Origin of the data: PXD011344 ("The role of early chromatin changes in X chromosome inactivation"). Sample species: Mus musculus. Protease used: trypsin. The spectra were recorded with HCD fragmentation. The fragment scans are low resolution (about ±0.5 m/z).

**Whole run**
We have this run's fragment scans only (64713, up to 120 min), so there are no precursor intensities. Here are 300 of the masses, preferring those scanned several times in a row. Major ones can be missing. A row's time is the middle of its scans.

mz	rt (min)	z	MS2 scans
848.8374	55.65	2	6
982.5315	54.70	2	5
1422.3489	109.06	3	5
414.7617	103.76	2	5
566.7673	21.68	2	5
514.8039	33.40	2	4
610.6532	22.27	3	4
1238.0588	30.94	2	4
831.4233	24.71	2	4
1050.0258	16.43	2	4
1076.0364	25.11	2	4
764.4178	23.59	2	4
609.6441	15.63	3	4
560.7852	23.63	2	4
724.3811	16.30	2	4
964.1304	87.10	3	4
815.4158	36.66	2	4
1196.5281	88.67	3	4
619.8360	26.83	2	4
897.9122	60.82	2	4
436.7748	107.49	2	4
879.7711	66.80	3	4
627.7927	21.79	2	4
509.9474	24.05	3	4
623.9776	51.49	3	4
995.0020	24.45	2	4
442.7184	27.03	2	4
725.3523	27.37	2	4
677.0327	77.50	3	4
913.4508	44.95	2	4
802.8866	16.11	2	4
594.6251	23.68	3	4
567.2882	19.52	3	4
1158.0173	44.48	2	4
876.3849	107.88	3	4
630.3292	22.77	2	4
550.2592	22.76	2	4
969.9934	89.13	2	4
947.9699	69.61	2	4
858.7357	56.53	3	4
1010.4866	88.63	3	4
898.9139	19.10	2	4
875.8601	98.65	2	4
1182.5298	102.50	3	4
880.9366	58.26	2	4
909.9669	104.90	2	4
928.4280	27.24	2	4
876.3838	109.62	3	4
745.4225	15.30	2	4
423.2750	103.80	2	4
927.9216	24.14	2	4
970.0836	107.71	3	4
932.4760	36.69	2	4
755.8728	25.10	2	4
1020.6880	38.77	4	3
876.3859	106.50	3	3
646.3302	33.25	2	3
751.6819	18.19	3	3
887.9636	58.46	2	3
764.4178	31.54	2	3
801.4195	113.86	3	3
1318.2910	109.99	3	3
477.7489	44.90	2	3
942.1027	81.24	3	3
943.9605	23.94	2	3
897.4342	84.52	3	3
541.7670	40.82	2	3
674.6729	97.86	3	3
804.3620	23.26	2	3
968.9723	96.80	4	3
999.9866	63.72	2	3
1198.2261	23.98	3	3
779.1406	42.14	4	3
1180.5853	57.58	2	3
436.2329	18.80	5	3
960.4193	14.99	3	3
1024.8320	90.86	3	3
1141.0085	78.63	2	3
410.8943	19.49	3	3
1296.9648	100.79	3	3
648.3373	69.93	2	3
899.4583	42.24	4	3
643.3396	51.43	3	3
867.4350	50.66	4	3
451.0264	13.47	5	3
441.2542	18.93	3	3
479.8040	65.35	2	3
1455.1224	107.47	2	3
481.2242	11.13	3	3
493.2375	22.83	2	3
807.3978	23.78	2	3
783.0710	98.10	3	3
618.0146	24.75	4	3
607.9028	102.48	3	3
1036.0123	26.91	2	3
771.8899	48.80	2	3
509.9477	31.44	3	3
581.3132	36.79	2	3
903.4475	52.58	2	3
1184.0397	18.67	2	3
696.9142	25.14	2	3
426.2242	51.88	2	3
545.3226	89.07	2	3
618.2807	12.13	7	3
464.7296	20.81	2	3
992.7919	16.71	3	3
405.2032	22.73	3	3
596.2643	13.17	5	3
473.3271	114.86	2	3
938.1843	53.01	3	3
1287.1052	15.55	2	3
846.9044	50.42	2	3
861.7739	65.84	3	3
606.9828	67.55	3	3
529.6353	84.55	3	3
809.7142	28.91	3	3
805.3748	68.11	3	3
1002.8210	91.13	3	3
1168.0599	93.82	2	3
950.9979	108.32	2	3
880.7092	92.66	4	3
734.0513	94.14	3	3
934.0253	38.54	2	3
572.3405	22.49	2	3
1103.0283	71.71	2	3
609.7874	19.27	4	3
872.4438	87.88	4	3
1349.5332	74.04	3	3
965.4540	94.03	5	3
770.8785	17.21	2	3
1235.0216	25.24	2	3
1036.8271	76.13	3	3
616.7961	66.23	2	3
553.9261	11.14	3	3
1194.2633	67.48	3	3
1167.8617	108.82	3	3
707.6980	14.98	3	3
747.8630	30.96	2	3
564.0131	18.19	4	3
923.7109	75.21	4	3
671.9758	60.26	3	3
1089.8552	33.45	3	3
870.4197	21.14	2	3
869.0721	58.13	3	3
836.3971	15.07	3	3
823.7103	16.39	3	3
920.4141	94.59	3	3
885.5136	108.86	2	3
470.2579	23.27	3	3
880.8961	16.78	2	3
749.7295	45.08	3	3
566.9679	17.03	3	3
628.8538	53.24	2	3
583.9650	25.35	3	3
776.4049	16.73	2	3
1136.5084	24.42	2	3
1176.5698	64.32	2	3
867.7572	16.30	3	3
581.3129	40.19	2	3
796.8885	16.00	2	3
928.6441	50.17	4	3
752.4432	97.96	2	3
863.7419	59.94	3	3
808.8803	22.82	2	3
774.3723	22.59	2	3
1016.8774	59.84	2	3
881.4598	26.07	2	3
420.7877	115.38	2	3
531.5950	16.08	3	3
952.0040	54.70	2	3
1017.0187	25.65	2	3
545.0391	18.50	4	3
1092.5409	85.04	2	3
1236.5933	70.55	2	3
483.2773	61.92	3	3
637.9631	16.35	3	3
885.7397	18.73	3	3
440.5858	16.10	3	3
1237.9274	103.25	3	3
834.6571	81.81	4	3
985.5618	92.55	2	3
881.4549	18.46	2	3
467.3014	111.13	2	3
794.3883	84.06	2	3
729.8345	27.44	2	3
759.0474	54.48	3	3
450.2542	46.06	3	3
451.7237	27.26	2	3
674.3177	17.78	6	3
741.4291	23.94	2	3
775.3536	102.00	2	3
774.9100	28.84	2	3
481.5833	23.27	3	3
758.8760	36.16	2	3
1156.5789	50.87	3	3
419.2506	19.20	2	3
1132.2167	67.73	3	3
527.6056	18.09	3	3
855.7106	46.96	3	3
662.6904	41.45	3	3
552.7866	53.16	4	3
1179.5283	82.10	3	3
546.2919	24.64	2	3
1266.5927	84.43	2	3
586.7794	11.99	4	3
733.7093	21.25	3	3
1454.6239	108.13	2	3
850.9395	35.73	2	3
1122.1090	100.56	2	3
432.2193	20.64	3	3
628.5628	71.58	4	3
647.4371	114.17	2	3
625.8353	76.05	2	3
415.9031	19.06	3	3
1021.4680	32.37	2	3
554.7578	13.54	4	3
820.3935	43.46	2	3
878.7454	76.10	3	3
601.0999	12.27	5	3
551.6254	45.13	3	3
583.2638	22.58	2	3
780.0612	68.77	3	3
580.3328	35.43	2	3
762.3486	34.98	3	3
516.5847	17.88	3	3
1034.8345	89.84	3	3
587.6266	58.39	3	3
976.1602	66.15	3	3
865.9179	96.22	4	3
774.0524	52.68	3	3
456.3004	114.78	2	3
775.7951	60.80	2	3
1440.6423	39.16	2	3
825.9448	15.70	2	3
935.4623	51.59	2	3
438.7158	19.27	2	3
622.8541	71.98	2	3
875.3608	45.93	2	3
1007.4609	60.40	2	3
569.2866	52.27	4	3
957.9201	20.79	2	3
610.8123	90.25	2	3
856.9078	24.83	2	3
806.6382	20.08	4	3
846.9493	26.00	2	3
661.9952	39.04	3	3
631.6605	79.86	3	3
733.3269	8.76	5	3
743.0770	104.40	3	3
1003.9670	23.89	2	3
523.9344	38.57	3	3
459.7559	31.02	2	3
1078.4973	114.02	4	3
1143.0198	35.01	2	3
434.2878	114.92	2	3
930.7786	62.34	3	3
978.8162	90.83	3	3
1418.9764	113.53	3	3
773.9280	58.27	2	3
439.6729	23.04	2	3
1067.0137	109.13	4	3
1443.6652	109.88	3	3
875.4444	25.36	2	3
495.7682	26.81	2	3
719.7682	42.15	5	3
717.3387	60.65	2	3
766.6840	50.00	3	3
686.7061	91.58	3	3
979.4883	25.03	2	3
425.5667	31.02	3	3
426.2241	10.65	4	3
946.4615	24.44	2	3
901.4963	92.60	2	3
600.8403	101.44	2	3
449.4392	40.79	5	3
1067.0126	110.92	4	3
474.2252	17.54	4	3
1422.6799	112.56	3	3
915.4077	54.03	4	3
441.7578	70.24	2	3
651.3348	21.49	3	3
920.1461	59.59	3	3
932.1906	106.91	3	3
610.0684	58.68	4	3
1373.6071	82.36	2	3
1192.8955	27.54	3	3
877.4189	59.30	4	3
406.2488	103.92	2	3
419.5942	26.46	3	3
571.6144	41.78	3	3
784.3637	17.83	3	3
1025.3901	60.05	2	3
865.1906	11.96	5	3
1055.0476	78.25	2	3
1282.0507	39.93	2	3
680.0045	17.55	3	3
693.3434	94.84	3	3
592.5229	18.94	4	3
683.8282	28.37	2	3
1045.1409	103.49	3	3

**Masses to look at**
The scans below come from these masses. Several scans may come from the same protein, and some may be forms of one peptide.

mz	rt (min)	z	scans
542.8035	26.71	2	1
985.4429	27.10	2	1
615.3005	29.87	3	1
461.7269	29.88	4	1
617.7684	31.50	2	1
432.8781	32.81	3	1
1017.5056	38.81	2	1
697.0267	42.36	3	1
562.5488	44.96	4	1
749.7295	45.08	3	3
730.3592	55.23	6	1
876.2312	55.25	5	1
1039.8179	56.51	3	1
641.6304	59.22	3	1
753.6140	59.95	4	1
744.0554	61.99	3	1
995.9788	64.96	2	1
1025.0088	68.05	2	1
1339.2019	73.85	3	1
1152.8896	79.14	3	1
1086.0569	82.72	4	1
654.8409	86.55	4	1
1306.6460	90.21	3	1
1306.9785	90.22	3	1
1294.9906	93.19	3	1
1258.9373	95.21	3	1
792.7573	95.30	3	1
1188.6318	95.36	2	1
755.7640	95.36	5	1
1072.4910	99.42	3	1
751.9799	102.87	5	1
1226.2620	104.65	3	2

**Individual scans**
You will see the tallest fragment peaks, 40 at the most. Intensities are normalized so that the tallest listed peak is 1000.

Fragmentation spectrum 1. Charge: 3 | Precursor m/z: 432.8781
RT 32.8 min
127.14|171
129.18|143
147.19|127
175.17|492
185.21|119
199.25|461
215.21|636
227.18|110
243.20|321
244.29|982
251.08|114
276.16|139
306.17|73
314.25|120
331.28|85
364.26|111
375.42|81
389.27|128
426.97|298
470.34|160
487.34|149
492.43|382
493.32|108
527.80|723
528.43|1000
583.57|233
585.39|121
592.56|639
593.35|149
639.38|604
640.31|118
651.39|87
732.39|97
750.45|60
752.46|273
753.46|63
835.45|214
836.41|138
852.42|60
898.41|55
Interpretation: LEAMCFDGVRR - 99%
From: Eukaryotic translation initiation factor 1A (Eif1a, Q60872)
Matched peaks: 175.17 is y1; 215.21 is a2; 243.20 is b2; 244.29 is y4²⁺; 314.25 is b3; 331.28 is y2; 375.42 is y6²⁺; 470.34 is y4-NH3; 487.34 is y4; 492.43 is y8²⁺; 527.80 is y9²⁺; 585.39 is y5-NH3; 592.56 is y10²⁺; 732.39 is y6-NH3; 835.45 is y7-NH3; 836.41 is y7-NH3 13C; 852.42 is y7

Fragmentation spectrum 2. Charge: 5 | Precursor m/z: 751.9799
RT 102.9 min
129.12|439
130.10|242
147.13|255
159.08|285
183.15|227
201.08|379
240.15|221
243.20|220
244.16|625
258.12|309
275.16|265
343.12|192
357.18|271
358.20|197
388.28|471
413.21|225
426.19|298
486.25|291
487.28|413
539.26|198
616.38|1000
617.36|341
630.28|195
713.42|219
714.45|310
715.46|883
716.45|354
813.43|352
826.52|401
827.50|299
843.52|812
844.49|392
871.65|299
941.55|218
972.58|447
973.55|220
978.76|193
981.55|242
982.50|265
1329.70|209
Interpretation: EANELQQWITEKEAALTNEEVGADLEQVEVLQK at M+1 - 85%
From: Spectrin alpha chain, non-erythrocytic 1 (Sptan1, P16546)
Matched peaks: 129.12 is y1-H2O; 147.13 is y1; 159.08 is Imm-W; 183.15 is b2-H2O; 201.08 is b2; 244.16 is y4²⁺; 258.12 is y2-NH3; 275.16 is y2; 388.28 is y3; 426.19 is b4-H2O; 487.28 is y4; 539.26 is b5-H2O; 616.38 is y5; 617.36 is y5 13C; 714.45 is y13²⁺; 715.46 is y6; 716.45 is y6 13C; 813.43 is b7; 826.52 is y7-NH3; 843.52 is y7; 844.49 is y7 13C; 871.65 is b15²⁺; 972.58 is y8; 973.55 is y8 13C; 978.76 is b17²⁺; 981.55 is b8-H2O or y26³⁺; 982.50 is b8-NH3

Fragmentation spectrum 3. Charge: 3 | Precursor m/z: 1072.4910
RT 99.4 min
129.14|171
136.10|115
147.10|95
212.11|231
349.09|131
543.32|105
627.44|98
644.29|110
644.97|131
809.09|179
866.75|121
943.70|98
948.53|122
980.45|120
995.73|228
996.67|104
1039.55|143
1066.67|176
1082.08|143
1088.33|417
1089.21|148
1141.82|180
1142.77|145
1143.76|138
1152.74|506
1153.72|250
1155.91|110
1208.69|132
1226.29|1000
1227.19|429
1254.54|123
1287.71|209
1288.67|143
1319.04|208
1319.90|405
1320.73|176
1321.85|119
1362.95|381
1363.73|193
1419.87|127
Interpretation: ASAFNSWFENAEEDLTDPVRCNSLEEIK at M+1 - 55% / ASAFNSWFENAEEDLTDPVRCN(deam)SLEEIK - 20%
From: Spectrin alpha chain, non-erythrocytic 1 (Sptan1, P16546), if the peptide is right
Matched peaks for the first candidate: 129.14 is y1-H2O; 147.10 is y1; 212.11 is b3-H2O; 644.29 is y11²⁺; 809.09 is y14²⁺; 866.75 is y15²⁺; 995.73 is y17²⁺; 1088.33 is y19²⁺; 1152.74 is y20²⁺; 1226.29 is y21²⁺; 1287.71 is y11; 1288.67 is y11 13C; 1319.04 is y22²⁺; 1362.95 is y23²⁺; 1419.87 is y24²⁺

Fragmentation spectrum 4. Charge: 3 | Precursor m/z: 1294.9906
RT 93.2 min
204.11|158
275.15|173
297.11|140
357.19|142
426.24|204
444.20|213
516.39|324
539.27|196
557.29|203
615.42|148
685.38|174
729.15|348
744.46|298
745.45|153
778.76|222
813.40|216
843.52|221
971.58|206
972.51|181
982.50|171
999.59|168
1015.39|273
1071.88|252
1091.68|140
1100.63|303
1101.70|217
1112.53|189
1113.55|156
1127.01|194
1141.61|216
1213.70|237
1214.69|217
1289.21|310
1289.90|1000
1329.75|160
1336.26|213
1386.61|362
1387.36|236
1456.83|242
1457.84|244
Interpretation: EANELQQWITEKEAALTNEEVGADLEQVEVLQKK - 99%
From: Spectrin alpha chain, non-erythrocytic 1 (Sptan1, P16546)
Matched peaks: 275.15 is y2; 297.11 is b3-H2O; 426.24 is b4-H2O; 444.20 is b4; 516.39 is y4; 539.27 is b5-H2O; 557.29 is b5; 615.42 is y5; 685.38 is b6; 729.15 is y13²⁺; 744.46 is y6; 745.45 is y6 13C; 778.76 is y14²⁺; 813.40 is b7; 843.52 is y7; 971.58 is y8; 982.50 is b8-NH3; 999.59 is b8; 1015.39 is y18²⁺; 1071.88 is y19²⁺; 1100.63 is y9; 1101.70 is y9 13C; 1112.53 is b9; 1113.55 is b9 13C; 1213.70 is y10; 1214.69 is y10 13C; 1289.21 is parent-H2O³⁺; 1386.61 is y25²⁺; 1456.83 is y13; 1457.84 is y13 13C

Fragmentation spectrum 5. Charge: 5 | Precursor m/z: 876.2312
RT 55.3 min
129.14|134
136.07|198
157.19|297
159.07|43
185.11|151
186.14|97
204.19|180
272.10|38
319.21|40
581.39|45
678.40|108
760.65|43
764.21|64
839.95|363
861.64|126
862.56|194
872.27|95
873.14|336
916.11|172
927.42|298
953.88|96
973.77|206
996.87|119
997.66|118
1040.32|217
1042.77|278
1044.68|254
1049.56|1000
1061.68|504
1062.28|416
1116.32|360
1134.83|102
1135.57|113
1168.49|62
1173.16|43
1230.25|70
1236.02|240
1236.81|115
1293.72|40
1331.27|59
Interpretation: ALSSEGKPYVTKEELYQNLTREQADYCVSHMKPYVDGK - 90%
From: Spectrin alpha chain, non-erythrocytic 1 (Sptan1, P16546)
Matched peaks: 129.14 is y1-H2O; 136.07 is Imm-Y; 157.19 is a2; 185.11 is b2; 204.19 is y2; 272.10 is b3; 319.21 is y3; 678.40 is y6; 760.65 is b14²⁺; 764.21 is y13²⁺; 861.64 is y22³⁺; 916.11 is y23³⁺; 996.87 is y25³⁺; 1116.32 is y28³⁺; 1236.02 is y31³⁺

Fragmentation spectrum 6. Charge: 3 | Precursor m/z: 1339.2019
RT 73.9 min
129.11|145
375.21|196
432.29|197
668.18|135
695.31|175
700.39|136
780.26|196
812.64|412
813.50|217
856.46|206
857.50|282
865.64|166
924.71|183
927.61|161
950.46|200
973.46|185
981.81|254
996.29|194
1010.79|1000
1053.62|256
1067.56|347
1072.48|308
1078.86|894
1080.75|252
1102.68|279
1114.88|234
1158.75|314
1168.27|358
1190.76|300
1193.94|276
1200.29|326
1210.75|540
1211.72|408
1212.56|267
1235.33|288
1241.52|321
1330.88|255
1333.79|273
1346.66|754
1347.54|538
Interpretation: none found

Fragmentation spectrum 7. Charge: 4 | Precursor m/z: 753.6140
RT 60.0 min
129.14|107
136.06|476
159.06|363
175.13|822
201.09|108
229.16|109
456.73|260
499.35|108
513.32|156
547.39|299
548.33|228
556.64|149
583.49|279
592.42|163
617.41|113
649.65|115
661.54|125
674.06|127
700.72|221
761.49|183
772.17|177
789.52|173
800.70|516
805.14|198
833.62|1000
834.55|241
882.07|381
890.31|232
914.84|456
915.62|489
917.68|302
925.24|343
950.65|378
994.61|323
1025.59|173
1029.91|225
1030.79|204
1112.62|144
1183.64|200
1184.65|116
Interpretation: KHEALMSDLSAYGSSIQALREQAQSC(diox)R - 30%
From: Spectrin alpha chain, non-erythrocytic 1 (Sptan1, P16546), if the peptide is right
Matched peaks: 136.06 is Imm-Y; 175.13 is y1; 456.73 is b8²⁺; 513.32 is b9²⁺; 592.42 is b11²⁺; 661.54 is y11²⁺; 674.06 is b12²⁺; 700.72 is y19³⁺; 761.49 is y13²⁺; 789.52 is b15²⁺; 805.14 is y14²⁺; 833.62 is y15²⁺; 914.84 is y16²⁺; 950.65 is y17²⁺; 1025.59 is b9; 1112.62 is b10; 1183.64 is b11; 1184.65 is b11 13C

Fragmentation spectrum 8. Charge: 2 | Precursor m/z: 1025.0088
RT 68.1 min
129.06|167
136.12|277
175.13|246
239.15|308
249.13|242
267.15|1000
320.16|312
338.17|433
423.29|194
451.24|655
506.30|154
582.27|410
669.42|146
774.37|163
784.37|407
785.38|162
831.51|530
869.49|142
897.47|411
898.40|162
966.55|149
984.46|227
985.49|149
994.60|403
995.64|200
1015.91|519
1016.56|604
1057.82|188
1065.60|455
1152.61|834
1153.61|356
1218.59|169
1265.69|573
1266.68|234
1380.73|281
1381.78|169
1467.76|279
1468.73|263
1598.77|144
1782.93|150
Interpretation: HEALMSDLSAYGSSIQALR - 99%
From: Spectrin alpha chain, non-erythrocytic 1 (Sptan1, P16546)
Matched peaks: 136.12 is Imm-Y; 175.13 is y1; 239.15 is a2; 249.13 is b2-H2O; 267.15 is b2; 320.16 is b3-H2O; 338.17 is b3; 423.29 is a4; 451.24 is b4; 582.27 is b5; 669.42 is y6-H2O or b6; 774.37 is y7; 784.37 is b7; 785.38 is b7 13C; 831.51 is y8; 869.49 is a8; 897.47 is b8; 898.40 is b8 13C; 966.55 is b9-H2O; 984.46 is b9; 985.49 is b9 13C; 994.60 is y9; 995.64 is y9 13C; 1015.91 is parent-H2O²⁺; 1065.60 is y10; 1152.61 is y11; 1153.61 is y11 13C; 1218.59 is b11; 1265.69 is y12; 1266.68 is y12 13C; 1380.73 is y13; 1381.78 is y13 13C; 1467.76 is y14; 1468.73 is y14 13C; 1598.77 is y15; 1782.93 is y17

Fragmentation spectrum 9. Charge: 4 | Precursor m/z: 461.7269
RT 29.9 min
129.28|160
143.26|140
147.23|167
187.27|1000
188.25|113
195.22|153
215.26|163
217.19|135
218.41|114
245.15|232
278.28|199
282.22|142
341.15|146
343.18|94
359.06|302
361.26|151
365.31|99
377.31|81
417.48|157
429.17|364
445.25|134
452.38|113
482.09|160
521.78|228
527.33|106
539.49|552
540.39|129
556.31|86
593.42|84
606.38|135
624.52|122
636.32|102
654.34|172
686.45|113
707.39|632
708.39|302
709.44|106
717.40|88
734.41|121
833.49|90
Interpretation: GHSLSDGLDEVQKAEMK - 99%
From: Metaxin-2 (Mtx2, O88441)
Matched peaks: 147.23 is y1; 195.22 is b2; 278.28 is y2; 282.22 is b3; 377.31 is b4-H2O; 417.48 is y7²⁺; 482.09 is y8²⁺; 539.49 is y9²⁺; 606.38 is y5; 624.52 is y11²⁺; 636.32 is b7-H2O; 654.34 is b7; 734.41 is y6; 833.49 is y7

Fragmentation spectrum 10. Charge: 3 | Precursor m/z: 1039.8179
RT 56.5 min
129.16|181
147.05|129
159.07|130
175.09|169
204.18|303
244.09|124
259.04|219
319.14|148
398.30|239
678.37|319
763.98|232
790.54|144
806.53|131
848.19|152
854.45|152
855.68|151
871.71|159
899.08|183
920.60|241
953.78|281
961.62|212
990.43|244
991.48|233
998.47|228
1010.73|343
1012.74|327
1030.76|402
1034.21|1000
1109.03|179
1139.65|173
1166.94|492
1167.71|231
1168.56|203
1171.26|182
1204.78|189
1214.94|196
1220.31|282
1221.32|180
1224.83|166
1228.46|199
Interpretation: EELYQNLTREQ(deam)ADYCVSHMKPYVDGK - 15% / EELYQNLTREQADYCVSHMKPYVDGK at M+1 - 15%
From: Spectrin alpha chain, non-erythrocytic 1 (Sptan1, P16546), if the peptide is right
Matched peaks for the first candidate: 129.16 is y1-H2O; 147.05 is y1; 204.18 is y2; 259.04 is b2; 319.14 is y3; 678.37 is y6; 763.98 is y13²⁺; 806.53 is y7; 920.60 is b15-H2O²⁺ or y8-NH3; 1034.21 is parent-H2O³⁺; 1171.26 is y20²⁺; 1228.46 is y21²⁺

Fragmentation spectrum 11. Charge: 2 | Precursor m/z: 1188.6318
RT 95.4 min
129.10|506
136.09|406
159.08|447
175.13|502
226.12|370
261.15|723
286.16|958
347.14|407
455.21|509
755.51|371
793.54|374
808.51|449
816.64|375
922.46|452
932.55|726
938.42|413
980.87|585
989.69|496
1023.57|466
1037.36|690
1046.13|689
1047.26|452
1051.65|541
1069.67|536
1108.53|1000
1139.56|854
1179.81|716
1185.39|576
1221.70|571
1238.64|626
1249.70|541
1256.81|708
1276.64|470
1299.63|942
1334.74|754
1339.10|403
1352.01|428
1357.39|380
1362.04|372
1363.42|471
Interpretation: VWINTSDIILIGLRDYQDNK - 99%
From: Eukaryotic translation initiation factor 1A (Eif1a, Q60872)
Matched peaks: 129.10 is y1-H2O; 136.09 is Imm-Y; 159.08 is Imm-W; 261.15 is y2; 286.16 is b2; 932.55 is y16²⁺; 938.42 is y7; 989.69 is y17²⁺; 1046.13 is y18²⁺; 1051.65 is y8; 1108.53 is y9; 1179.81 is parent-H2O²⁺; 1221.70 is y10; 1334.74 is y11

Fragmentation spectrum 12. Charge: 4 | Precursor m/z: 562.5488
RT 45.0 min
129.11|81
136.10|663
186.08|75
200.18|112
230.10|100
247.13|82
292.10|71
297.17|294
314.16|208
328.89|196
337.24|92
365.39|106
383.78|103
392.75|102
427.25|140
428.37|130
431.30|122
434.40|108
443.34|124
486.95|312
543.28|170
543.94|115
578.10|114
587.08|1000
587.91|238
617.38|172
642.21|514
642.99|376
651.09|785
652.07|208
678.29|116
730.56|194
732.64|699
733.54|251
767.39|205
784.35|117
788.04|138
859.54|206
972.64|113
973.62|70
Interpretation: QGQIDNQYQSLLELGEKRK - 99%
From: a variant or close relative of Spectrin alpha chain, non-erythrocytic 1 (Sptan1, P16546)
Matched peaks: 129.11 is y1-H2O; 136.10 is Imm-Y; 186.08 is b2; 297.17 is b3-NH3; 314.16 is b3; 427.25 is b4; 431.30 is y3; 434.40 is y11³⁺; 486.95 is y8²⁺; 543.28 is y9²⁺ or y4-NH3; 587.08 is y10²⁺; 617.38 is y5; 651.09 is y11²⁺; 730.56 is y6; 732.64 is y12²⁺; 767.39 is b7-NH3; 784.35 is b7; 859.54 is y7; 972.64 is y8; 973.62 is y8 13C

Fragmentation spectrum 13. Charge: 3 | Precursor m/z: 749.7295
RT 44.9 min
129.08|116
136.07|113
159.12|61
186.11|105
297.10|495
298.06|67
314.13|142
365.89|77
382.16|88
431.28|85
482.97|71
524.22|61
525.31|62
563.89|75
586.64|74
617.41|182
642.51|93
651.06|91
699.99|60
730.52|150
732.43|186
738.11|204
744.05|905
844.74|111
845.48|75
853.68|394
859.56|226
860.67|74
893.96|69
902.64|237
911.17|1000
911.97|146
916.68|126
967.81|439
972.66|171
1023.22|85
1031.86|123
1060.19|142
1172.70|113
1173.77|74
The same neutral mass as scan 12, in a different charge state and at about the same time. Recurring here: scan 12's b3, y3, y5, y6, y7, y8, y11²⁺ and y12²⁺.
Interpretation: QGQIDNQYQSLLELGEKRK - 99%
From: a variant or close relative of Spectrin alpha chain, non-erythrocytic 1 (Sptan1, P16546)
Matched peaks: 129.08 is y1-H2O; 136.07 is Imm-Y; 186.11 is b2; 297.10 is b3-NH3; 314.13 is b3; 365.89 is y6²⁺; 431.28 is y3; 524.22 is b5-H2O; 525.31 is b5-NH3; 617.41 is y5; 651.06 is y11²⁺; 730.52 is y6; 732.43 is y12²⁺; 744.05 is parent-H2O³⁺; 844.74 is b15²⁺ or y14-H2O²⁺; 853.68 is y14²⁺; 859.56 is y7; 860.67 is y7 13C; 911.17 is y15²⁺; 967.81 is y16²⁺; 972.66 is y8; 1031.86 is y17²⁺; 1060.19 is y18²⁺; 1172.70 is y10; 1173.77 is y10 13C

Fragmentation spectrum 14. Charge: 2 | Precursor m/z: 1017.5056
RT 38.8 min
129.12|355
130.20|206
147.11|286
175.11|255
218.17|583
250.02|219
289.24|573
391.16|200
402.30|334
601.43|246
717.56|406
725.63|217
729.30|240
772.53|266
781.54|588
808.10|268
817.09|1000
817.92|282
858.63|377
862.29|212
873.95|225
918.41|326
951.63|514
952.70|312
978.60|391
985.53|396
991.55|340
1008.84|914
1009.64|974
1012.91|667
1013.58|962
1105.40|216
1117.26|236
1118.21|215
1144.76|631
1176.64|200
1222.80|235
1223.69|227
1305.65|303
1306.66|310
Interpretation: NYLWREENAEQQALAAK - 99%
From: Structural maintenance of chromosomes protein 3 (Smc3, Q9CW03)
Matched peaks: 129.12 is y1-H2O; 147.11 is y1; 218.17 is y2; 250.02 is a2; 289.24 is y3; 391.16 is b3; 402.30 is y4; 601.43 is y6; 717.56 is b11²⁺; 729.30 is y13²⁺ or y7; 772.53 is b12-H2O²⁺; 781.54 is b12²⁺; 808.10 is b13-H2O²⁺; 817.09 is b13²⁺; 858.63 is y8; 862.29 is b6; 991.55 is b7; 1008.84 is parent-H2O²⁺; 1176.64 is b9; 1305.65 is b10; 1306.66 is b10 13C

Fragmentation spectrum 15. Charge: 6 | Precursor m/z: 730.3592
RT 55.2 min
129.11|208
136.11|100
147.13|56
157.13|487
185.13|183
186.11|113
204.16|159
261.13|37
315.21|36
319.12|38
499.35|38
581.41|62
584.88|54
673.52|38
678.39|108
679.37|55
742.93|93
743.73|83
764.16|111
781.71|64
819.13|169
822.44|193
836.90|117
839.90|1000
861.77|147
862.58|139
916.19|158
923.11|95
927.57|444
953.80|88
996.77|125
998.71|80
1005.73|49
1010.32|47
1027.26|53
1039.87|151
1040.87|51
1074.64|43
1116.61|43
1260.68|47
Same neutral mass as scan 5, at another charge and at about the same time. The peaks in common include scan 5's b2, y2, y3, y6, y13²⁺, y22³⁺, y23³⁺ and y25³⁺.
Interpretation: ALSSEGKPYVTKEELYQNLTREQADYCVSHMKPYVDGK - 90%
From: Spectrin alpha chain, non-erythrocytic 1 (Sptan1, P16546)
Matched peaks: 129.11 is y1-H2O; 136.11 is Imm-Y; 147.13 is y1; 157.13 is a2; 185.13 is b2; 204.16 is y2; 319.12 is y3; 673.52 is b7; 678.39 is y6; 679.37 is y6 13C; 764.16 is y13²⁺; 819.13 is y21³⁺; 861.77 is y22³⁺; 916.19 is y23³⁺; 953.80 is y24³⁺ or b17-H2O²⁺; 996.77 is y25³⁺; 1005.73 is b26³⁺; 1039.87 is y26³⁺ or b27³⁺; 1074.64 is y9; 1116.61 is b11-NH3; 1260.68 is y11

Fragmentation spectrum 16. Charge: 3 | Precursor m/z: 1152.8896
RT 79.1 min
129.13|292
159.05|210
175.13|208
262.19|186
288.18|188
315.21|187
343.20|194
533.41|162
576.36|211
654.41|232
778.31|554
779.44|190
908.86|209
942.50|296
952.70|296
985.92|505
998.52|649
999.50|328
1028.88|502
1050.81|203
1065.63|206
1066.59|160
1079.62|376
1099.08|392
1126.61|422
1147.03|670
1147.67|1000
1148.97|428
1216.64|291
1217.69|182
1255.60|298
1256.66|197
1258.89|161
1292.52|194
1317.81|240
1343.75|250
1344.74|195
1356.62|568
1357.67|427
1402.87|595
Interpretation: TAGLKPETGPLMFWSQQNITEQGYSDNSLSR at M+1 - 85%
From: Ubiquitin carboxyl-terminal hydrolase 53 (Usp53, P15975)
Matched peaks: 159.05 is Imm-W; 175.13 is y1; 262.19 is y2; 315.21 is a4; 343.20 is b4; 533.41 is b11²⁺; 576.36 is y5; 778.31 is y7; 779.44 is y7 13C; 952.70 is b10; 998.52 is y9; 999.50 is y9 13C; 1050.81 is b19²⁺; 1065.63 is b11; 1066.59 is b11 13C; 1126.61 is y10; 1255.60 is y11; 1256.66 is y11 13C; 1343.75 is b13; 1344.74 is b13 13C; 1356.62 is y12; 1357.67 is y12 13C

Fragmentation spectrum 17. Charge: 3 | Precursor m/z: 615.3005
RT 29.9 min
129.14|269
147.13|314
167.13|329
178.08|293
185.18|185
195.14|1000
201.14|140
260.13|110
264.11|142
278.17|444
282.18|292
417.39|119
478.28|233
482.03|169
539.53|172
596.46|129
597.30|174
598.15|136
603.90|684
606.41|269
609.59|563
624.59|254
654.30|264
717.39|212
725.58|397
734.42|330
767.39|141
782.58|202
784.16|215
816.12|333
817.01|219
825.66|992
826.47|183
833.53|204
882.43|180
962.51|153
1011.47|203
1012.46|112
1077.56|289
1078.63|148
The same neutral mass as scan 9, in a different charge state and at about the same time. Shared peaks include that scan's y2, y5, y6, y7, y7²⁺, y8²⁺, y9²⁺ and y11²⁺.
Interpretation: GHSLSDGLDEVQKAEMK - 99%
From: Metaxin-2 (Mtx2, O88441)
Matched peaks: 129.14 is y1-H2O; 147.13 is y1; 167.13 is a2; 195.14 is b2; 260.13 is y2-H2O; 264.11 is b3-H2O; 278.17 is y2; 282.18 is b3; 417.39 is y7²⁺; 478.28 is y4; 482.03 is y8²⁺; 539.53 is y9²⁺; 597.30 is b6; 606.41 is y5; 609.59 is parent-H2O³⁺; 624.59 is y11²⁺; 654.30 is b7; 717.39 is y6-NH3; 725.58 is y13²⁺; 734.42 is y6; 767.39 is b8; 784.16 is b15²⁺; 825.66 is y15²⁺; 833.53 is y7; 882.43 is b9; 962.51 is y8; 1011.47 is b10; 1012.46 is b10 13C; 1077.56 is y9; 1078.63 is y9 13C

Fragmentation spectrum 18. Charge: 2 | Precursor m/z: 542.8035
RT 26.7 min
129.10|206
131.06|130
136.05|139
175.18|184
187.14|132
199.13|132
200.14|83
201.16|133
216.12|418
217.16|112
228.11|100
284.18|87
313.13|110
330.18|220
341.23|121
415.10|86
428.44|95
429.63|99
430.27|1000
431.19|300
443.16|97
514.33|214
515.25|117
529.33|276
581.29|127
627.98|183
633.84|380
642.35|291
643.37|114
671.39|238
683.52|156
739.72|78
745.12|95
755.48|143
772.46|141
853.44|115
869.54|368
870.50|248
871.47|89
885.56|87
Interpretation: SQNLLVPGEK - 99%
From: Ubiquitin carboxyl-terminal hydrolase 53 (Usp53, P15975)
Matched peaks: 129.10 is y1-H2O; 199.13 is b2-NH3; 216.12 is b2; 313.13 is b3-NH3; 330.18 is b3; 430.27 is y4; 431.19 is y4 13C; 443.16 is b4; 529.33 is y5; 642.35 is y6; 643.37 is y6 13C; 755.48 is y7; 869.54 is y8; 870.50 is y8 13C

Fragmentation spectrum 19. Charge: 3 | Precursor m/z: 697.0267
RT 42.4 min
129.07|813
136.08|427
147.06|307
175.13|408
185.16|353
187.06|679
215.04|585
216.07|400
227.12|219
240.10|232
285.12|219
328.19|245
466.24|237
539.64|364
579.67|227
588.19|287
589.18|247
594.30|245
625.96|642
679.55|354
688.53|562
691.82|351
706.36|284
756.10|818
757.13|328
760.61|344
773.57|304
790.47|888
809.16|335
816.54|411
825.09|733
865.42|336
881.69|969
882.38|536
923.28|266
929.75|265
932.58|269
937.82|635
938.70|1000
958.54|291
Interpretation: KSMEVLSITDAGSGGSPVPTR - 90%
From: Serine/threonine-protein kinase BRSK1 (Brsk1, Q5RJI5)
Matched peaks: 175.13 is y1; 285.12 is y5²⁺; 579.67 is b11-H2O²⁺ or b11-NH3²⁺; 588.19 is b11²⁺; 688.53 is b6; 937.82 is y19²⁺

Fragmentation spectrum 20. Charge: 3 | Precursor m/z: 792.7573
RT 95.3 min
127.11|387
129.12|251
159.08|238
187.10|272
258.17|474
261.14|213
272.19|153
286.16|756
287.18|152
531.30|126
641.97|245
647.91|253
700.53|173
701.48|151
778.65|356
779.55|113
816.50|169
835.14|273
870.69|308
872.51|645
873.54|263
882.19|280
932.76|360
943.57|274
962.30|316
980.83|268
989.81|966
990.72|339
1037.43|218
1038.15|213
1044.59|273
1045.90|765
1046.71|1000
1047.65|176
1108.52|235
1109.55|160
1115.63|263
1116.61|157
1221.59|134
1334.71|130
The same neutral mass as scan 11, at another charge and at about the same time. Recurring here: that scan's b2, y2, y9, y10, y11, y16²⁺, y17²⁺ and y18²⁺.
Interpretation: VWINTSDIILIGLRDYQDNK - 99%
From: Eukaryotic translation initiation factor 1A (Eif1a, Q60872)
Matched peaks: 129.12 is y1-H2O; 159.08 is Imm-W; 258.17 is a2; 261.14 is y2; 286.16 is b2; 816.50 is b7; 882.19 is y15²⁺; 932.76 is y16²⁺; 989.81 is y17²⁺; 1045.90 is y18²⁺; 1108.52 is y9; 1109.55 is y9 13C; 1115.63 is b19²⁺; 1221.59 is y10; 1334.71 is y11

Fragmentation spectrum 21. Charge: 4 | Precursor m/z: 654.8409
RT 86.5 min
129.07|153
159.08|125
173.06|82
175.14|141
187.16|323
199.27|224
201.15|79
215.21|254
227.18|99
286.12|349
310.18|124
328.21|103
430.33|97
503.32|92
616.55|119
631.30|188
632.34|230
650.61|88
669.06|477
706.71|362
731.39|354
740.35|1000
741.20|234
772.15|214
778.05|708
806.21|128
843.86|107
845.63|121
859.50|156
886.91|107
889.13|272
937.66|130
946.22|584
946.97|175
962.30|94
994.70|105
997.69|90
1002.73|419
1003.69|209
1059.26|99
Interpretation: GDILTLLNSTNKDWWKVEVNDR - 99%
From: Spectrin alpha chain, non-erythrocytic 1 (Sptan1, P16546)
Matched peaks: 159.08 is Imm-W; 173.06 is b2; 175.14 is y1; 286.12 is b3; 430.33 is y7²⁺; 503.32 is y4; 616.55 is y9²⁺; 631.30 is y15³⁺; 632.34 is y5; 650.61 is parent-H2O⁴⁺; 669.06 is y16³⁺; 706.71 is y17³⁺; 731.39 is y6; 740.35 is y18³⁺; 845.63 is y13²⁺; 859.50 is y7; 889.13 is y14²⁺; 946.22 is y15²⁺; 1002.73 is y16²⁺; 1059.26 is y17²⁺

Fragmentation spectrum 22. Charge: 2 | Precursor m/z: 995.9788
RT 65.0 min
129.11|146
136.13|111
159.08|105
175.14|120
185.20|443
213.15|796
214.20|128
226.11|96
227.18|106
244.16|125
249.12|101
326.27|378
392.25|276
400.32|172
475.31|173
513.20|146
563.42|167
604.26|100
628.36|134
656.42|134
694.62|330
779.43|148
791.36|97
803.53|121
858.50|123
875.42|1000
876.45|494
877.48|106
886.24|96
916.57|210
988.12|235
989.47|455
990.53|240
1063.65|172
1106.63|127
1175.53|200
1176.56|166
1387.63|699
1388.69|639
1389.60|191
Interpretation: VIIYDPDWNPSTDTQAR - 99%
From: DNA excision repair protein ERCC-6 (Ercc6, F8VPZ5)
Matched peaks: 136.13 is Imm-Y; 159.08 is Imm-W; 175.14 is y1; 185.20 is a2; 213.15 is b2; 326.27 is b3; 475.31 is y4; 604.26 is b5; 694.62 is y12²⁺; 858.50 is y8-NH3; 875.42 is y8; 876.45 is y8 13C; 989.47 is y9; 990.53 is y9 13C; 1175.53 is y10; 1176.56 is y10 13C; 1387.63 is y12; 1388.69 is y12 13C

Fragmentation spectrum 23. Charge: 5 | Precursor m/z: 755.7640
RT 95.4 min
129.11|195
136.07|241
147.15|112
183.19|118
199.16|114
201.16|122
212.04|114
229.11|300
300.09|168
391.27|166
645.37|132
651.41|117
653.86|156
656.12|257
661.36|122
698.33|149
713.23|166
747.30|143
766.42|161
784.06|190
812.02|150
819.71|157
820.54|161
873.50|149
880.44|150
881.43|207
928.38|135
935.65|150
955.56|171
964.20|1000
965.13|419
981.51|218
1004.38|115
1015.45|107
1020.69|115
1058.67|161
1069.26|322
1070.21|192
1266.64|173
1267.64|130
Interpretation: NNASTDYDLSDKSINPLGGFVHYGEVTNDFIMLK - 90%
From: Large ribosomal subunit protein uL3 (Rpl3, P27659)
Matched peaks: 129.11 is y1-H2O; 136.07 is Imm-Y; 147.15 is y1; 201.16 is a2; 212.04 is b2-NH3; 229.11 is b2; 300.09 is b3; 391.27 is y3; 651.41 is y5; 713.23 is y19³⁺; 766.42 is y6; 784.06 is y13²⁺; 880.44 is y7; 881.43 is b8; 935.65 is y16²⁺; 964.20 is y17²⁺; 981.51 is y8; 1020.69 is y18²⁺; 1069.26 is y19²⁺; 1266.64 is y11; 1267.64 is y11 13C

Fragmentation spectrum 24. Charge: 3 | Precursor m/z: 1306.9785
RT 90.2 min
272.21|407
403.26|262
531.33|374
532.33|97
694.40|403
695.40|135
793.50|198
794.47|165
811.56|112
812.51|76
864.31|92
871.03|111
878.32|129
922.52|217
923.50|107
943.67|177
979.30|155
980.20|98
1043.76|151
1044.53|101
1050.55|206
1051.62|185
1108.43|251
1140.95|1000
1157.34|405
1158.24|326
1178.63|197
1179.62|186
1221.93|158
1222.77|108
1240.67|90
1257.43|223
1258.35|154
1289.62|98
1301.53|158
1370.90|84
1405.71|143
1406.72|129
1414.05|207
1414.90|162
Interpretation: LKDIN(deam)KVAEDLESEGLMAEEVQAVQQQEVYGAMPR - 65% / LKDINKVAEDLESEGLMAEEVQAVQQQEVYGAMPR at M+1 - 15%
From: Spectrin alpha chain, non-erythrocytic 1 (Sptan1, P16546), if the peptide is right
Matched peaks for the first candidate: 272.21 is y2; 403.26 is y3; 531.33 is y5; 532.33 is y5 13C; 694.40 is y6; 695.40 is y6 13C; 793.50 is y7; 812.51 is b7; 922.52 is y8; 923.50 is y8 13C; 1050.55 is y9; 1108.43 is b20²⁺; 1178.63 is y10; 1240.67 is b11; 1289.62 is y11-NH3; 1405.71 is y12; 1406.72 is y12 13C

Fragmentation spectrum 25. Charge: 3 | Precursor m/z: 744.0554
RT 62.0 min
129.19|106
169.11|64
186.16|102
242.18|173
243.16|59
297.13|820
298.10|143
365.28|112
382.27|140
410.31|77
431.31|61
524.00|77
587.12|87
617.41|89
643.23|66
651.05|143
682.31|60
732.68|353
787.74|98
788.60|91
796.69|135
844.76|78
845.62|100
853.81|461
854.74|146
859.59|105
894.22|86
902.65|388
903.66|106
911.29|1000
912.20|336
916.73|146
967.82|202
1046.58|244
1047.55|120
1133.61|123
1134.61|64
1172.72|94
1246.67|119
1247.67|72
Relative to scan 12, this peptide measures about 17.02 Da lighter. The peaks in common include that scan's y3, y5, y7, y10²⁺, y11²⁺ and y12²⁺. Shifted by that mass: that scan's b2 to 169.11, b3 to 297.13, b4 to 410.31.
Interpretation: (pyro)-QGQIDNQYQSLLELGEKRK - 99%
From: a variant or close relative of Spectrin alpha chain, non-erythrocytic 1 (Sptan1, P16546)
Matched peaks: 129.19 is y1-H2O; 169.11 is b2; 297.13 is b3; 382.27 is a4; 410.31 is b4; 431.31 is y3; 587.12 is y10²⁺; 617.41 is y5; 651.05 is y11²⁺; 732.68 is y12²⁺; 796.69 is y13²⁺; 853.81 is y14²⁺; 859.59 is y7; 911.29 is y15²⁺; 967.82 is y16²⁺; 1172.72 is y10

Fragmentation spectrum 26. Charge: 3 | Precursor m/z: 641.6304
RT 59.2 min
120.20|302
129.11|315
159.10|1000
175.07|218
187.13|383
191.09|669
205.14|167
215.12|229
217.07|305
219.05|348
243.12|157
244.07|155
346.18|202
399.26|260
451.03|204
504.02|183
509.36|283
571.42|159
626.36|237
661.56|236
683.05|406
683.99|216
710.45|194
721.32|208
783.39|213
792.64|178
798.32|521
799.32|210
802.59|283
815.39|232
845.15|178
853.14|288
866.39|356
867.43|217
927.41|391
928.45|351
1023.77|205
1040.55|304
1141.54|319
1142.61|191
Interpretation: AFTMDCITLEGDQVSHR - 99%
From: Structural maintenance of chromosomes protein 3 (Smc3, Q9CW03)
Matched peaks: 120.20 is Imm-F; 175.07 is y1; 191.09 is a2; 219.05 is b2; 399.26 is y3; 571.42 is y10²⁺; 626.36 is y5; 798.32 is y7; 799.32 is y7 13C; 802.59 is y14²⁺; 853.14 is y15²⁺; 927.41 is y8; 1040.55 is y9; 1141.54 is y10; 1142.61 is y10 13C

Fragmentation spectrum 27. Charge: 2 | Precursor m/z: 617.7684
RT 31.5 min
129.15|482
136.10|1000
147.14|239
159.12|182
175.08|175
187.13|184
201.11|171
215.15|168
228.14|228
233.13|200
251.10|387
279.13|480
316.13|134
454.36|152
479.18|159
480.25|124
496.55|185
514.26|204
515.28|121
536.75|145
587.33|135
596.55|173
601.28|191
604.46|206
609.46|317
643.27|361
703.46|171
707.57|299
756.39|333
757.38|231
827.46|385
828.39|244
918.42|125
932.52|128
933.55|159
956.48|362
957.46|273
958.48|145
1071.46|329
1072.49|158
Interpretation: YDEAIECYTK - 99%
From: RNA polymerase II-associated protein 3 (Rpap3, Q9D706)
Matched peaks: 129.15 is y1-H2O; 147.14 is y1; 251.10 is a2; 279.13 is b2; 479.18 is b4; 514.26 is y4; 643.27 is y5; 756.39 is y6; 827.46 is y7; 828.39 is y7 13C; 956.48 is y8; 957.46 is y8 13C; 1071.46 is y9; 1072.49 is y9 13C

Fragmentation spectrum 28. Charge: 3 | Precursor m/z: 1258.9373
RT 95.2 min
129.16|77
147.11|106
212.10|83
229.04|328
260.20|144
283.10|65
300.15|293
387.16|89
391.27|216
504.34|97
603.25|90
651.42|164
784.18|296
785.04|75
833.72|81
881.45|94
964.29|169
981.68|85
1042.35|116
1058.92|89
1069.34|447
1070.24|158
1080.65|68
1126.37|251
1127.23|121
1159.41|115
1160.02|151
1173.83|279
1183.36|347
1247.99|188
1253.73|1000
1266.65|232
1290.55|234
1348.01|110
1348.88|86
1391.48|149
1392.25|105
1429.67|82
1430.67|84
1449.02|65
The same neutral mass as scan 23, in a different charge state and at about the same time. The peaks in common include scan 23's b8, y1, y3, y5, y11, y13²⁺, y17²⁺ and y19²⁺.
Interpretation: NNASTDYDLSDKSINPLGGFVHYGEVTNDFIMLK - 99%
From: Large ribosomal subunit protein uL3 (Rpl3, P27659)
Matched peaks: 129.16 is y1-H2O; 147.11 is y1; 212.10 is b2-NH3; 229.04 is b2; 260.20 is y2; 283.10 is b3-NH3; 300.15 is b3; 387.16 is b4; 391.27 is y3; 504.34 is y4; 603.25 is b6; 651.42 is y5; 784.18 is y13²⁺; 833.72 is y14²⁺; 881.45 is b8; 964.29 is y17²⁺; 981.68 is y8 or b19²⁺; 1042.35 is b29³⁺; 1069.34 is y19²⁺; 1080.65 is y9; 1126.37 is y20²⁺; 1159.41 is y31³⁺; 1173.83 is b22²⁺ or y21-H2O²⁺; 1266.65 is y11; 1290.55 is y23²⁺; 1348.01 is y24²⁺ or b25²⁺; 1391.48 is y25²⁺; 1429.67 is y12; 1430.67 is y12 13C

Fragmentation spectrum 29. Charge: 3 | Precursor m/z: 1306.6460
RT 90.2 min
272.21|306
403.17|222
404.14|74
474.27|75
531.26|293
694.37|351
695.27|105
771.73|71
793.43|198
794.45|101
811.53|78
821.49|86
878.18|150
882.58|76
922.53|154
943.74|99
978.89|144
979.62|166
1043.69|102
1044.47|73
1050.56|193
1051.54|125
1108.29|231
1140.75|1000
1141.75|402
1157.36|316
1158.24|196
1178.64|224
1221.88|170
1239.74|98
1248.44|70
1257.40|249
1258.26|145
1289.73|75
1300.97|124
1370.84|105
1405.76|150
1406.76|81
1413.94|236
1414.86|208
Interpretation: LKDINKVAEDLESEGLMAEEVQAVQQQEVYGAMPR - 99%
From: Spectrin alpha chain, non-erythrocytic 1 (Sptan1, P16546)
Matched peaks: 272.21 is y2; 403.17 is y3; 404.14 is y3 13C; 474.27 is y4; 531.26 is y5; 694.37 is y6; 695.27 is y6 13C; 793.43 is y7; 794.45 is y7 13C; 811.53 is b7; 821.49 is b15²⁺; 878.18 is b16²⁺; 882.58 is b8; 922.53 is y8; 943.74 is b17²⁺; 978.89 is b18²⁺; 1043.69 is b19²⁺; 1050.56 is y9; 1051.54 is y9 13C; 1108.29 is b20²⁺; 1157.36 is b21²⁺; 1178.64 is y10; 1221.88 is b22²⁺; 1239.74 is b11; 1257.40 is b23²⁺; 1289.73 is y11-NH3; 1300.97 is parent-H2O³⁺; 1370.84 is b25²⁺; 1405.76 is y12; 1406.76 is y12 13C

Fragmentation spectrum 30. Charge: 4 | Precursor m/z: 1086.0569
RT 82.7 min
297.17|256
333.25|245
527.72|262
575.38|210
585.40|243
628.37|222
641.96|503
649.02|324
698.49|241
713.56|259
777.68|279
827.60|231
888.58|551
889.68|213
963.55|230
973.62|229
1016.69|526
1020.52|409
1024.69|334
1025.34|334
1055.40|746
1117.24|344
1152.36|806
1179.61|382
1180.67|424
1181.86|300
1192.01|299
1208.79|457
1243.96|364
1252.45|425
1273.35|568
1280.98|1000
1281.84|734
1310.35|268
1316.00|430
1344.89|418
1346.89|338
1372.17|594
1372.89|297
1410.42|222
Interpretation: LDPAQSASRENLLEEQGSIALRQGQIDNQYQSLLELGEK - 99%
From: a variant or close relative of Spectrin alpha chain, non-erythrocytic 1 (Sptan1, P16546)
Matched peaks: 333.25 is y3; 575.38 is y5; 585.40 is b11²⁺; 641.96 is b12²⁺; 698.49 is b13²⁺; 827.60 is b15²⁺; 888.58 is y8; 889.68 is y8 13C; 963.55 is b18²⁺; 1016.69 is y9; 1055.40 is b10 or b20²⁺; 1152.36 is y20²⁺; 1179.61 is y10; 1208.79 is y21²⁺; 1252.45 is y22²⁺; 1273.35 is y34³⁺; 1280.98 is y23²⁺; 1316.00 is y35³⁺; 1344.89 is y24²⁺; 1346.89 is b25²⁺; 1372.17 is y37³⁺; 1410.42 is y38³⁺

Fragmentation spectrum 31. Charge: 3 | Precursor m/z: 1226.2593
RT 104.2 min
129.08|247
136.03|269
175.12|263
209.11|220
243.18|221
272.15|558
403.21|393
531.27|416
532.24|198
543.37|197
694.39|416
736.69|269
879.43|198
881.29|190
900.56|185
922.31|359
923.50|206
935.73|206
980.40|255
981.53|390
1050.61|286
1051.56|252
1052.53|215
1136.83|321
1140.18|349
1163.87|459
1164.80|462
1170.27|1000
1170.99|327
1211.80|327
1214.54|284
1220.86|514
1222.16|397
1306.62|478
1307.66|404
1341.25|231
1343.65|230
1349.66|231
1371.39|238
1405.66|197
Relative to scan 29, the neutral mass is about 241.16 Da lighter. Shared peaks include scan 29's y2, y3, y5, y6, y8, y9 and y12. Shifted by that mass, divided by the ion's charge: scan 29's b23²⁺ to 1136.83 (b21²⁺ here).
Interpretation: DINKVAEDLESEGLMAEEVQAVQQQEVYGAMPR - 90%
From: Spectrin alpha chain, non-erythrocytic 1 (Sptan1, P16546)
Matched peaks: 136.03 is Imm-Y; 175.12 is y1; 272.15 is y2; 403.21 is y3; 531.27 is y5; 532.24 is y5 13C; 694.39 is y6; 922.31 is y8; 923.50 is y8 13C; 981.53 is y17²⁺; 1050.61 is y9; 1136.83 is b21²⁺; 1214.54 is b11; 1306.62 is y11; 1307.66 is y11 13C; 1343.65 is b12; 1405.66 is y12

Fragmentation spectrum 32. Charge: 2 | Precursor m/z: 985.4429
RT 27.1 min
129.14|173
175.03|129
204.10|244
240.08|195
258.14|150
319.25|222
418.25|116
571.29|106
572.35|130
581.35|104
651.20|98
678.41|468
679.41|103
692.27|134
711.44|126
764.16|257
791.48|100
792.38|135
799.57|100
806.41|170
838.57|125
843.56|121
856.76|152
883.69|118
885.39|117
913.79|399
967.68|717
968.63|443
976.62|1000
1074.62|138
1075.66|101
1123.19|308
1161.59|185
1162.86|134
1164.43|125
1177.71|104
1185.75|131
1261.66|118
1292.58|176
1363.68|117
Relative to scan 15, the neutral mass is about 2407.24 Da lighter. Shared peaks include that scan's y2, y3, y6, y9 and y13²⁺.
Interpretation: EQADYCVSHMKPYVDGK - 99%
From: Spectrin alpha chain, non-erythrocytic 1 (Sptan1, P16546)
Matched peaks: 129.14 is y1-H2O; 204.10 is y2; 240.08 is b2-H2O; 258.14 is b2; 319.25 is y3; 418.25 is y4; 572.35 is y10-H2O²⁺; 581.35 is y5; 678.41 is y6; 679.41 is y6 13C; 692.27 is b6-H2O; 764.16 is y13²⁺; 791.48 is b7-H2O; 792.38 is b7-NH3; 806.41 is y7; 976.62 is parent-H2O²⁺; 1074.62 is y9; 1075.66 is y9 13C; 1161.59 is y10; 1164.43 is b10; 1292.58 is b11; 1363.68 is y12

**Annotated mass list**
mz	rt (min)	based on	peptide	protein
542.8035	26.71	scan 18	SQNLLVPGEK	Usp53
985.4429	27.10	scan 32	EQADYCVSHMKPYVDGK	Sptan1
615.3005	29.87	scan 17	GHSLSDGLDEVQKAEMK	Mtx2
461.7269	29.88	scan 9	GHSLSDGLDEVQKAEMK	Mtx2
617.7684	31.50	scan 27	YDEAIECYTK	Rpap3
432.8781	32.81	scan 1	LEAMCFDGVRR	Eif1a
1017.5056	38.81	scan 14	NYLWREENAEQQALAAK	Smc3
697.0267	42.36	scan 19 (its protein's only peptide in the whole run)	KSMEVLSITDAGSGGSPVPTR	Brsk1 (rests on one peptide)
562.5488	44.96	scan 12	QGQIDNQYQSLLELGEKRK	a variant or close relative of Sptan1
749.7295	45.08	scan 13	QGQIDNQYQSLLELGEKRK	a variant or close relative of Sptan1
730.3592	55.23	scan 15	ALSSEGKPYVTKEELYQNLTREQADYCVSHMKPYVDGK	Sptan1
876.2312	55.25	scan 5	ALSSEGKPYVTKEELYQNLTREQADYCVSHMKPYVDGK	Sptan1
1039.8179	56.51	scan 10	EELYQNLTREQ(deam)ADYCVSHMKPYVDGK (only a guess)	Sptan1, if the peptide is right
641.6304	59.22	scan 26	AFTMDCITLEGDQVSHR	Smc3
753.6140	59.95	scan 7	KHEALMSDLSAYGSSIQALREQAQSC(diox)R (only a guess)	Sptan1, if the peptide is right
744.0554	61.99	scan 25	(pyro)-QGQIDNQYQSLLELGEKRK	a variant or close relative of Sptan1
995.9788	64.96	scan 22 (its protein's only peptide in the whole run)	VIIYDPDWNPSTDTQAR	Ercc6 (rests on one peptide)
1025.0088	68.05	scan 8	HEALMSDLSAYGSSIQALR	Sptan1
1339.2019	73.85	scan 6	not assigned	-
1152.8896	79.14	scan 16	TAGLKPETGPLMFWSQQNITEQGYSDNSLSR at M+1	Usp53
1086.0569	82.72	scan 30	LDPAQSASRENLLEEQGSIALRQGQIDNQYQSLLELGEK	a variant or close relative of Sptan1
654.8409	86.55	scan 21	GDILTLLNSTNKDWWKVEVNDR	Sptan1
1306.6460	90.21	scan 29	LKDINKVAEDLESEGLMAEEVQAVQQQEVYGAMPR	Sptan1
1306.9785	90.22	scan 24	LKDIN(deam)KVAEDLESEGLMAEEVQAVQQQEVYGAMPR (uncertain)	Sptan1, if the peptide is right
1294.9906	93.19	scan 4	EANELQQWITEKEAALTNEEVGADLEQVEVLQKK	Sptan1
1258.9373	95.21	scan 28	NNASTDYDLSDKSINPLGGFVHYGEVTNDFIMLK	Rpl3
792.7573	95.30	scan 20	VWINTSDIILIGLRDYQDNK	Eif1a
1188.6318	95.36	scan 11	VWINTSDIILIGLRDYQDNK	Eif1a
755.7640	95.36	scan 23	NNASTDYDLSDKSINPLGGFVHYGEVTNDFIMLK	Rpl3
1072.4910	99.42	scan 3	ASAFNSWFENAEEDLTDPVRCNSLEEIK at M+1 (uncertain)	Sptan1, if the peptide is right
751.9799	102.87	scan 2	EANELQQWITEKEAALTNEEVGADLEQVEVLQK at M+1	Sptan1
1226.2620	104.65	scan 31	DINKVAEDLESEGLMAEEVQAVQQQEVYGAMPR	Sptan1

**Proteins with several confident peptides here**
- Scans 1, 11 and 20: 2 peptides of Eukaryotic translation initiation factor 1A (Eif1a, Q60872). These scans cover residues 47-57 and 69-88 of its 144 residues.
- Scans 2, 4, 5, 8, 12, 13, 15, 21, 25, 29, 30, 31 and 32: 10 peptides of Spectrin alpha chain, non-erythrocytic 1 (Sptan1, P16546) or of its close relatives. Scans 3, 7, 10 and 24 may belong here too.
- Scans 14 and 26: 2 peptides of Structural maintenance of chromosomes protein 3 (Smc3, Q9CW03). These scans cover residues 470-486 and 645-661 of its 1217 residues.
- Scans 16 and 18: 2 peptides of Ubiquitin carboxyl-terminal hydrolase 53 (Usp53, P15975). These scans cover residues 535-544 and 864-894 of its 1069 residues.